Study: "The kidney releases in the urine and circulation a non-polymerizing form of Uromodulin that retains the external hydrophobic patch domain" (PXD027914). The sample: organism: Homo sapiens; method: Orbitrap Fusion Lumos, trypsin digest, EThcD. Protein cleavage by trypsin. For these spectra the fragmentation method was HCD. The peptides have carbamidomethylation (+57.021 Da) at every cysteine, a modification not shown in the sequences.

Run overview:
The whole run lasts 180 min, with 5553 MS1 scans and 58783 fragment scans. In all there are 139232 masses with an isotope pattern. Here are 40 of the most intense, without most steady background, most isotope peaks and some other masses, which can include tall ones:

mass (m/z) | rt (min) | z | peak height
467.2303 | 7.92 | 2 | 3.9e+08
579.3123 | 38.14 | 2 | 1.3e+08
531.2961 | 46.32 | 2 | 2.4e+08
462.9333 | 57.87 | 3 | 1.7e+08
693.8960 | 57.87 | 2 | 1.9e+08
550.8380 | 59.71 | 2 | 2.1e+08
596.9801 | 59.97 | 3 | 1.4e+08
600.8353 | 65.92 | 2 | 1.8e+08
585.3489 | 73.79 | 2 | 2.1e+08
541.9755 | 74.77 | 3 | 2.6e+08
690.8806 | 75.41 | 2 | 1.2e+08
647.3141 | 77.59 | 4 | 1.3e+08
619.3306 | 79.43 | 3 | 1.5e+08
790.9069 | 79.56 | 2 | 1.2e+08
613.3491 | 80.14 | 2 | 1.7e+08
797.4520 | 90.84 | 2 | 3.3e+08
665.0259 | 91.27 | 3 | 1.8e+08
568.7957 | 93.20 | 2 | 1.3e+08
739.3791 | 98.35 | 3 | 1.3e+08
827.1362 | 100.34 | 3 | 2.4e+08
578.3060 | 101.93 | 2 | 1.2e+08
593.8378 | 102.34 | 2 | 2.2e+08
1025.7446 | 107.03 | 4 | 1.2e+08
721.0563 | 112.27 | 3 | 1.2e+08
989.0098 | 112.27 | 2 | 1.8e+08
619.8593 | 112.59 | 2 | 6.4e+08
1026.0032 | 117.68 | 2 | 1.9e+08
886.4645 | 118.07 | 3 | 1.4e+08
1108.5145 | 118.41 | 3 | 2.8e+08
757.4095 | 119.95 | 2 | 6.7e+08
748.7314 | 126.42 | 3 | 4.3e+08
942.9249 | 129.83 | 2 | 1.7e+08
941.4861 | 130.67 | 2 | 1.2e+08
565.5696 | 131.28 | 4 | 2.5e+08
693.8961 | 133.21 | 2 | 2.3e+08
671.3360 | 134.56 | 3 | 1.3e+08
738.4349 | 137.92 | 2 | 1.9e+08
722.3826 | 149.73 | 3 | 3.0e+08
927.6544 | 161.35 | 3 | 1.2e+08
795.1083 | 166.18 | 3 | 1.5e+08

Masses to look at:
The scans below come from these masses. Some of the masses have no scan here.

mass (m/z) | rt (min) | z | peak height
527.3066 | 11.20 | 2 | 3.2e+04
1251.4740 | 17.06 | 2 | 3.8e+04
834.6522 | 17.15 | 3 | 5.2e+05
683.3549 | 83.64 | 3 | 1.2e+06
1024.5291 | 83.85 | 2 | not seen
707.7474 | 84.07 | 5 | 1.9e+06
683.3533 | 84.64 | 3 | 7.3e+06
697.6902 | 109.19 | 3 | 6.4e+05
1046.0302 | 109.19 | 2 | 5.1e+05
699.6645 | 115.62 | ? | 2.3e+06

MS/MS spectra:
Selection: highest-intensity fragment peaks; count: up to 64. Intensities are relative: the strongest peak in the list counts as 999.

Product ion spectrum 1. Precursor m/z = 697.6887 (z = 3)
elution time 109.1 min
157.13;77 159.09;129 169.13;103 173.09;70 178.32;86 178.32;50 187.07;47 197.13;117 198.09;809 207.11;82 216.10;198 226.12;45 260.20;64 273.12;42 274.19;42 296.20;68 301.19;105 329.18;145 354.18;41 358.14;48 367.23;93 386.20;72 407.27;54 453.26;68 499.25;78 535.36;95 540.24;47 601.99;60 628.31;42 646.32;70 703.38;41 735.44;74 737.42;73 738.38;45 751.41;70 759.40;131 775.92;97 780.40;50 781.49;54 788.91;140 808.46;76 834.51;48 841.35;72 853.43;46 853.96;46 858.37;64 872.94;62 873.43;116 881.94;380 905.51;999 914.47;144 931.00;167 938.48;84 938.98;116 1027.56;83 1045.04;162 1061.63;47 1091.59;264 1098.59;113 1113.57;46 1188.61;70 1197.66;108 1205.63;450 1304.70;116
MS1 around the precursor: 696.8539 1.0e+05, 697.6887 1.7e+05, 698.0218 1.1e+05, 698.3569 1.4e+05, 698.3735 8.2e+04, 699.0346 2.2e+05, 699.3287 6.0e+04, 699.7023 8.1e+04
Assignments: {"260.20": "y2", "407.27": "y3", "535.36": "y4", "737.42": "y6", "808.46": "y7", "905.51": "y8", "453.26": "y8++", "1091.59": "y9", "1205.63": "y10", "1304.70": "y11", "703.38": "y12++", "788.91": "y14++", "853.43": "y15++", "881.94": "y16++", "938.48": "y17++", "216.10": "b2", "329.18": "b3", "386.20": "b4", "1188.61": "y10-NH3", "780.40": "y14-NH3++", "872.94": "y16-H2O++", "873.43": "y16-NH3++", "198.09": "b2-H2O", "301.19": "a3", "187.07": "int GE", "273.12": "int GNT", "358.14": "int GEGN", "499.25": "int PASDK", "646.32": "int PASDKF", "159.09": "W immonium", "938.98": "y17++ 13C"}
Candidate: (carb)-TALGEGNTVNWPASDKFIK
Chance of being right: 90%

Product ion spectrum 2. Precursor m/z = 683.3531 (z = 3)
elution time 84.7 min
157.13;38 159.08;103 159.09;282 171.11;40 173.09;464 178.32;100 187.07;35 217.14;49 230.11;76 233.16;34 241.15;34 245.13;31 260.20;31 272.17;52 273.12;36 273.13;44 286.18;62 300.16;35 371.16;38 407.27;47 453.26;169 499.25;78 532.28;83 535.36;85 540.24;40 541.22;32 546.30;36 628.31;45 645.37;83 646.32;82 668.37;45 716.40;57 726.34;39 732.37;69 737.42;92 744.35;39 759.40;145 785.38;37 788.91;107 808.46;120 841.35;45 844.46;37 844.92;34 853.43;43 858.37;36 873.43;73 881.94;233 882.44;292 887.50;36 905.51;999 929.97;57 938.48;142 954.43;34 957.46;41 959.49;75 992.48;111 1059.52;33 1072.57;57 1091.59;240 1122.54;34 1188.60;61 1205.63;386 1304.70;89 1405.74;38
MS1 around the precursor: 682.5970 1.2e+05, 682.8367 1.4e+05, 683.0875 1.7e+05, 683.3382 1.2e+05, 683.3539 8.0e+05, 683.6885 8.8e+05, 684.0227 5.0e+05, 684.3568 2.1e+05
Relative to scan 1, the neutral mass is about 43.01 Da lighter. The peaks in common include that scan's y8++, y9, y10, y11, y14++, y15++, y16++ and y17++. Shifted by that mass: that scan's b2 to 173.09, b3 to 286.18.
Assignments: {"260.20": "y2", "407.27": "y3", "535.36": "y4", "737.42": "y6", "808.46": "y7", "905.51": "y8", "453.26": "y8++", "1091.59": "y9", "546.30": "y9++", "1205.63": "y10", "1304.70": "y11", "1405.74": "y12", "788.91": "y14++", "853.43": "y15++", "881.94": "y16++", "938.48": "y17++", "173.09": "b2", "286.18": "b3", "744.35": "b8", "957.46": "b10", "887.50": "y8-H2O", "1188.60": "y10-NH3", "844.92": "y15-NH3++", "873.43": "y16-NH3++", "929.97": "y17-NH3++", "726.34": "b8-H2O", "171.11": "int LG", "187.07": "int GE", "273.12": "int GNT", "300.16": "int LGE", "371.16": "int PASD", "499.25": "int PASDK", "646.32": "int PASDKF", "159.09": "W immonium", "882.44": "y16++ 13C"}
Candidate: TALGEGNTVNWPASDKFIK
Chance of being right: 99%
Probable co-eluting peptide: SAAASVGDDHHAWHTLLDQALTQQR [z=4] - b2 159.08, b3 230.11, y4 532.28, y5 645.37, y6 716.40, y7 844.46, y8 959.49, y9 1072.57

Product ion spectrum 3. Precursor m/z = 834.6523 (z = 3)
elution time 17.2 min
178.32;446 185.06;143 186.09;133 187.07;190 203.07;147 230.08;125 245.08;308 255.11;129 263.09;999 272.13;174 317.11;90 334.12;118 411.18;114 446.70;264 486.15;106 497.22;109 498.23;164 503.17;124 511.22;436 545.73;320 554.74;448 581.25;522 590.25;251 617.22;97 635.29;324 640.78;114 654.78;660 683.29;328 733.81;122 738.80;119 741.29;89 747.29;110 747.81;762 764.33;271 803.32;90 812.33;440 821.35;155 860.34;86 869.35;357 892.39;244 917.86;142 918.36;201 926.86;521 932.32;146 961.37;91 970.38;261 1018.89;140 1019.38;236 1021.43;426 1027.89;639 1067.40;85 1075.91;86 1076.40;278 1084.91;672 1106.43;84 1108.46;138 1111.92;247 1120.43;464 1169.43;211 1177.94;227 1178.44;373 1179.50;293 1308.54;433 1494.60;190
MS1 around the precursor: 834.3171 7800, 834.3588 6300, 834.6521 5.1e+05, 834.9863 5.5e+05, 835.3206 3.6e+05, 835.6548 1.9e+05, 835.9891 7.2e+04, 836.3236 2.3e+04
Assignments: {"263.09": "y2", "334.12": "y3", "272.13": "b2", "498.23": "b4", "635.29": "b5", "764.33": "b6", "821.35": "b7", "411.18": "b7++", "892.39": "b8", "446.70": "b8++", "1021.43": "b9", "511.22": "b9++", "1108.46": "b10", "554.74": "b10++", "1179.50": "b11", "590.25": "b11++", "1308.54": "b12", "654.78": "b12++", "683.29": "b13++", "1494.60": "b14", "747.81": "b14++", "812.33": "b15++", "869.35": "b16++", "926.86": "b17++", "970.38": "b18++", "1027.89": "b19++", "1084.91": "b20++", "1120.43": "b21++", "1177.94": "b22++", "245.08": "y2-H2O", "255.11": "b2-NH3", "545.73": "b10-H2O++", "581.25": "b11-H2O++", "738.80": "b14-H2O++", "803.32": "b15-H2O++", "860.34": "b16-H2O++", "917.86": "b17-H2O++", "918.36": "b17-NH3++", "961.37": "b18-H2O++", "1018.89": "b19-H2O++", "1019.38": "b19-NH3++", "1075.91": "b20-H2O++", "1076.40": "b20-NH3++", "1111.92": "b21-NH3++", "1169.43": "b22-NH3++", "185.06": "int DS-H2O", "186.09": "int NA", "187.07": "int EG", "203.07": "int DS", "230.08": "int ND", "317.11": "int NDS", "1178.44": "b22++ 13C"}
Candidate: DRPEHEGAESAEGEENDSDNADE
Chance of being right: 99%

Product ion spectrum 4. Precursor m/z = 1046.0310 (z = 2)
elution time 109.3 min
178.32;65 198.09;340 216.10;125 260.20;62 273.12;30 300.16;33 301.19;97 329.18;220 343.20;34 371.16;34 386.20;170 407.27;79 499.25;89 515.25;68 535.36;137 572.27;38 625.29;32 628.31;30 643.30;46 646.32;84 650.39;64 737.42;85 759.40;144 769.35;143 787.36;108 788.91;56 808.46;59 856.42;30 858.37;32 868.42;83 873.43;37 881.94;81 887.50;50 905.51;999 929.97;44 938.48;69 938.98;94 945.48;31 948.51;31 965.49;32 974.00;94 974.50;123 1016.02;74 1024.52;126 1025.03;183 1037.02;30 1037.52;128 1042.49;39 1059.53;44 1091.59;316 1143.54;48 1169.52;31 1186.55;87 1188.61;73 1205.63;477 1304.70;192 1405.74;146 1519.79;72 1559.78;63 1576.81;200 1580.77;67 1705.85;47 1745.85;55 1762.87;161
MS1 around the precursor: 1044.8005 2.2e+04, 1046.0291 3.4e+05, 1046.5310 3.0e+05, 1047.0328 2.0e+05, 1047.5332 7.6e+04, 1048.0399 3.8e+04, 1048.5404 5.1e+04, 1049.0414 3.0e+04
The same neutral mass as scan 1, in a different charge state and at about the same time. Shared peaks include that scan's y7, y8, y9, y10, y11, y14++, y16++ and y17++.
Assignments: {"260.20": "y2", "407.27": "y3", "535.36": "y4", "650.39": "y5", "737.42": "y6", "808.46": "y7", "905.51": "y8", "1091.59": "y9", "1205.63": "y10", "1304.70": "y11", "1405.74": "y12", "1519.79": "y13", "1576.81": "y14", "788.91": "y14++", "1705.85": "y15", "1762.87": "y16", "881.94": "y16++", "938.48": "y17++", "974.00": "y18++", "216.10": "b2", "329.18": "b3", "386.20": "b4", "515.25": "b5", "572.27": "b6", "787.36": "b8", "1186.55": "b11", "887.50": "y8-H2O", "1188.61": "y10-NH3", "1559.78": "y14-NH3", "1745.85": "y16-NH3", "873.43": "y16-NH3++", "929.97": "y17-NH3++", "965.49": "y18-NH3++", "198.09": "b2-H2O", "769.35": "b8-H2O", "868.42": "b9-H2O", "1169.52": "b11-NH3", "301.19": "a3", "1037.02": "precursor-H2O++", "1037.52": "precursor-NH3++", "273.12": "int GNT", "300.16": "int LGE", "371.16": "int PASD", "499.25": "int PASDK", "646.32": "int PASDKF", "938.98": "y17++ 13C", "974.50": "y18++ 13C"}
Candidate: (carb)-TALGEGNTVNWPASDKFIK
Chance of being right: 85%

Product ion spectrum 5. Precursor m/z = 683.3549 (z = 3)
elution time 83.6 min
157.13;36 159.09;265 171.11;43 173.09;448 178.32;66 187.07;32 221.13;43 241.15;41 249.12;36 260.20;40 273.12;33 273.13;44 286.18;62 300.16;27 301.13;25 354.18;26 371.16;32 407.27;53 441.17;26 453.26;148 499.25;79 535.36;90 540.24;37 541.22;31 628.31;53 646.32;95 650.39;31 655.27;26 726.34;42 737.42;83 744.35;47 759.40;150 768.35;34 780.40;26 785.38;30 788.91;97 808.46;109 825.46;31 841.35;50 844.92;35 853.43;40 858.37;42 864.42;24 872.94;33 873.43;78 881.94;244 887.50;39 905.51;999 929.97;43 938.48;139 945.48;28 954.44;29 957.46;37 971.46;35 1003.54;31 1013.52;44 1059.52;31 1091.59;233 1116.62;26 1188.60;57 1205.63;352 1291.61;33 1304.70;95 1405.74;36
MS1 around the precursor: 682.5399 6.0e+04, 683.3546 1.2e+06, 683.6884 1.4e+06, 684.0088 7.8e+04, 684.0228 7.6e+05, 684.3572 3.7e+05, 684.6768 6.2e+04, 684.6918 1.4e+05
Same precursor as scan 2. The peaks in common include scan 2's y9, y10, y11, y12, y14++, y15++, y16++ and y17++.
Assignments: {"260.20": "y2", "407.27": "y3", "535.36": "y4", "650.39": "y5", "737.42": "y6", "808.46": "y7", "905.51": "y8", "453.26": "y8++", "1091.59": "y9", "1205.63": "y10", "1304.70": "y11", "1405.74": "y12", "788.91": "y14++", "853.43": "y15++", "881.94": "y16++", "938.48": "y17++", "173.09": "b2", "286.18": "b3", "744.35": "b8", "957.46": "b10", "887.50": "y8-H2O", "1188.60": "y10-NH3", "780.40": "y14-NH3++", "844.92": "y15-NH3++", "872.94": "y16-H2O++", "873.43": "y16-NH3++", "929.97": "y17-NH3++", "726.34": "b8-H2O", "171.11": "int LG", "187.07": "int GE", "273.12": "int GNT", "273.13": "int NW-CO", "300.16": "int LGE", "301.13": "int NW", "371.16": "int PASD", "499.25": "int PASDK", "646.32": "int PASDKF", "159.09": "W immonium"}
Candidate: TALGEGNTVNWPASDKFIK
Chance of being right: 99%

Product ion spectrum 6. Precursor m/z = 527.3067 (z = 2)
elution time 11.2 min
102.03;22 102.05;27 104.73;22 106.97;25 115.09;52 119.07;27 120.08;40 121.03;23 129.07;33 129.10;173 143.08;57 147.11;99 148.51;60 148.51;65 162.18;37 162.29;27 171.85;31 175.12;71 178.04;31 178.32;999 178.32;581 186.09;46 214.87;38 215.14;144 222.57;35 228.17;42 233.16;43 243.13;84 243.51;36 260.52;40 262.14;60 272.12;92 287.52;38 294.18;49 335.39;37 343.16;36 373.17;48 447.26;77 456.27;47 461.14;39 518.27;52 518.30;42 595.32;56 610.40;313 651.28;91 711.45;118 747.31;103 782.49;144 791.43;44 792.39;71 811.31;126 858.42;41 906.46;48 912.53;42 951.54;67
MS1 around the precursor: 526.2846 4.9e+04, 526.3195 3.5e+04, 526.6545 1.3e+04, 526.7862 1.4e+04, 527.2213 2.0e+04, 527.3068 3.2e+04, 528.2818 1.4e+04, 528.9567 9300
Assignments: {"175.12": "y1", "610.40": "y5", "711.45": "y6", "782.49": "y7", "456.27": "y8++", "143.08": "b2", "272.12": "b3", "343.16": "b4", "447.26": "y8-H2O++", "115.09": "a2", "518.30": "precursor-H2O++", "373.17": "int AEAT", "102.05": "E immonium"}
Candidate: AAEATPPIKR
Chance of being right: 80%

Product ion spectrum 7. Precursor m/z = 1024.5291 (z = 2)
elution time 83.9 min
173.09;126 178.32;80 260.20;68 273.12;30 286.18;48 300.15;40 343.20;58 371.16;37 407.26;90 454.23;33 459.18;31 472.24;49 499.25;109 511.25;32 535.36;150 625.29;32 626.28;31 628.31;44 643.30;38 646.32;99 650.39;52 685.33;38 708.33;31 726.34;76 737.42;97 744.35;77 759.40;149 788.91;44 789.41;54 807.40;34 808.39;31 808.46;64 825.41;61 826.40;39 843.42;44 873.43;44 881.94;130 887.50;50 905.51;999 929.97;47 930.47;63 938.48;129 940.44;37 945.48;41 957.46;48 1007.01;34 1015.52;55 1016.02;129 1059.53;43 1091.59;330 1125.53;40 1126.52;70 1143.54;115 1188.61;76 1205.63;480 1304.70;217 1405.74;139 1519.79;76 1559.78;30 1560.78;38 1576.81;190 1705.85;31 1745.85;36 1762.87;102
The same neutral mass as scan 5, at another charge and at about the same time. Recurring here: scan 5's y8, y9, y10, y11, y12, y14++, y16++ and y17++.
Assignments: {"260.20": "y2", "407.26": "y3", "535.36": "y4", "650.39": "y5", "737.42": "y6", "808.46": "y7", "905.51": "y8", "1091.59": "y9", "1205.63": "y10", "1304.70": "y11", "1405.74": "y12", "1519.79": "y13", "1576.81": "y14", "788.91": "y14++", "1705.85": "y15", "1762.87": "y16", "881.94": "y16++", "938.48": "y17++", "173.09": "b2", "286.18": "b3", "343.20": "b4", "472.24": "b5", "643.30": "b7", "744.35": "b8", "843.42": "b9", "957.46": "b10", "1143.54": "b11", "887.50": "y8-H2O", "1188.61": "y10-NH3", "1559.78": "y14-NH3", "1745.85": "y16-NH3", "873.43": "y16-NH3++", "929.97": "y17-NH3++", "454.23": "b5-H2O", "511.25": "b6-H2O", "625.29": "b7-H2O", "626.28": "b7-NH3", "726.34": "b8-H2O", "825.41": "b9-H2O", "826.40": "b9-NH3", "940.44": "b10-NH3", "1125.53": "b11-H2O", "1126.52": "b11-NH3", "1015.52": "precursor-H2O++", "1016.02": "precursor-NH3++", "273.12": "int GNT", "300.15": "int LGE", "371.16": "int PASD", "499.25": "int PASDK", "646.32": "int PASDKF", "789.41": "y14++ 13C", "930.47": "y17-NH3++ 13C", "1560.78": "y14-NH3 13C"}
Candidate: TALGEGNTVNWPASDKFIK
Chance of being right: 99%

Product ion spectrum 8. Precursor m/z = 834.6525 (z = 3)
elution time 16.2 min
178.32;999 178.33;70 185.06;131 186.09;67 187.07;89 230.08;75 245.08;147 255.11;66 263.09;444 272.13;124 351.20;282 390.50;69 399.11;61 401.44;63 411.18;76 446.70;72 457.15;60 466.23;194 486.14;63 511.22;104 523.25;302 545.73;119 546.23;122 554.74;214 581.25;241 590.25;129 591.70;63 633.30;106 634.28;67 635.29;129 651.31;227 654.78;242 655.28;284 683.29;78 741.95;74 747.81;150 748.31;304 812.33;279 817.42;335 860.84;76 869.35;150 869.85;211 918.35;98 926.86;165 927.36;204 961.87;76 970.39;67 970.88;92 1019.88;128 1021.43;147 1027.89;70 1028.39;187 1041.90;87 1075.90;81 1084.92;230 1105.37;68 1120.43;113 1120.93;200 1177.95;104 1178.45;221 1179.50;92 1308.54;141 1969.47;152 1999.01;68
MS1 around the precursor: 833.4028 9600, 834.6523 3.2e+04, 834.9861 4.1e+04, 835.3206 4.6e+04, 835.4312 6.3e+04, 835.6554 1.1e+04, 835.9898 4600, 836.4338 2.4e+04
Same precursor as scan 3. Shared peaks include that scan's b16++, b17++, b18++, b19++, b20++, b21++, b22++ and y2.
Assignments: {"263.09": "y2", "272.13": "b2", "635.29": "b5", "411.18": "b7++", "446.70": "b8++", "1021.43": "b9", "511.22": "b9++", "554.74": "b10++", "1179.50": "b11", "590.25": "b11++", "1308.54": "b12", "654.78": "b12++", "683.29": "b13++", "747.81": "b14++", "812.33": "b15++", "869.35": "b16++", "926.86": "b17++", "970.39": "b18++", "1027.89": "b19++", "1084.92": "b20++", "1120.43": "b21++", "1177.95": "b22++", "245.08": "y2-H2O", "255.11": "b2-NH3", "545.73": "b10-H2O++", "581.25": "b11-H2O++", "860.84": "b16-NH3++", "918.35": "b17-NH3++", "961.87": "b18-NH3++", "1075.90": "b20-H2O++", "186.09": "int NA", "187.07": "int EG", "230.08": "int ND", "546.23": "b10-H2O++ 13C", "655.28": "b12++ 13C", "869.85": "b16++ 13C", "927.36": "b17++ 13C", "970.88": "b18++ 13C", "1120.93": "b21++ 13C", "1178.45": "b22++ 13C"}
Candidate: DRPEHEGAESAEGEENDSDNADE
Chance of being right: 99%

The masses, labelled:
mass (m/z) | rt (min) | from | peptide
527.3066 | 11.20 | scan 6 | AAEATPPIKR (uncertain)
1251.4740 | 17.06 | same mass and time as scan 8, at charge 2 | DRPEHEGAESAEGEENDSDNADE
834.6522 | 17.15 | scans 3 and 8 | DRPEHEGAESAEGEENDSDNADE
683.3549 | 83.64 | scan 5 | TALGEGNTVNWPASDKFIK
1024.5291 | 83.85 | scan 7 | TALGEGNTVNWPASDKFIK
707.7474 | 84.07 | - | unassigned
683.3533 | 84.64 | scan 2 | TALGEGNTVNWPASDKFIK
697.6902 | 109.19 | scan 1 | (carb)-TALGEGNTVNWPASDKFIK
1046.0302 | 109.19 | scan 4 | (carb)-TALGEGNTVNWPASDKFIK
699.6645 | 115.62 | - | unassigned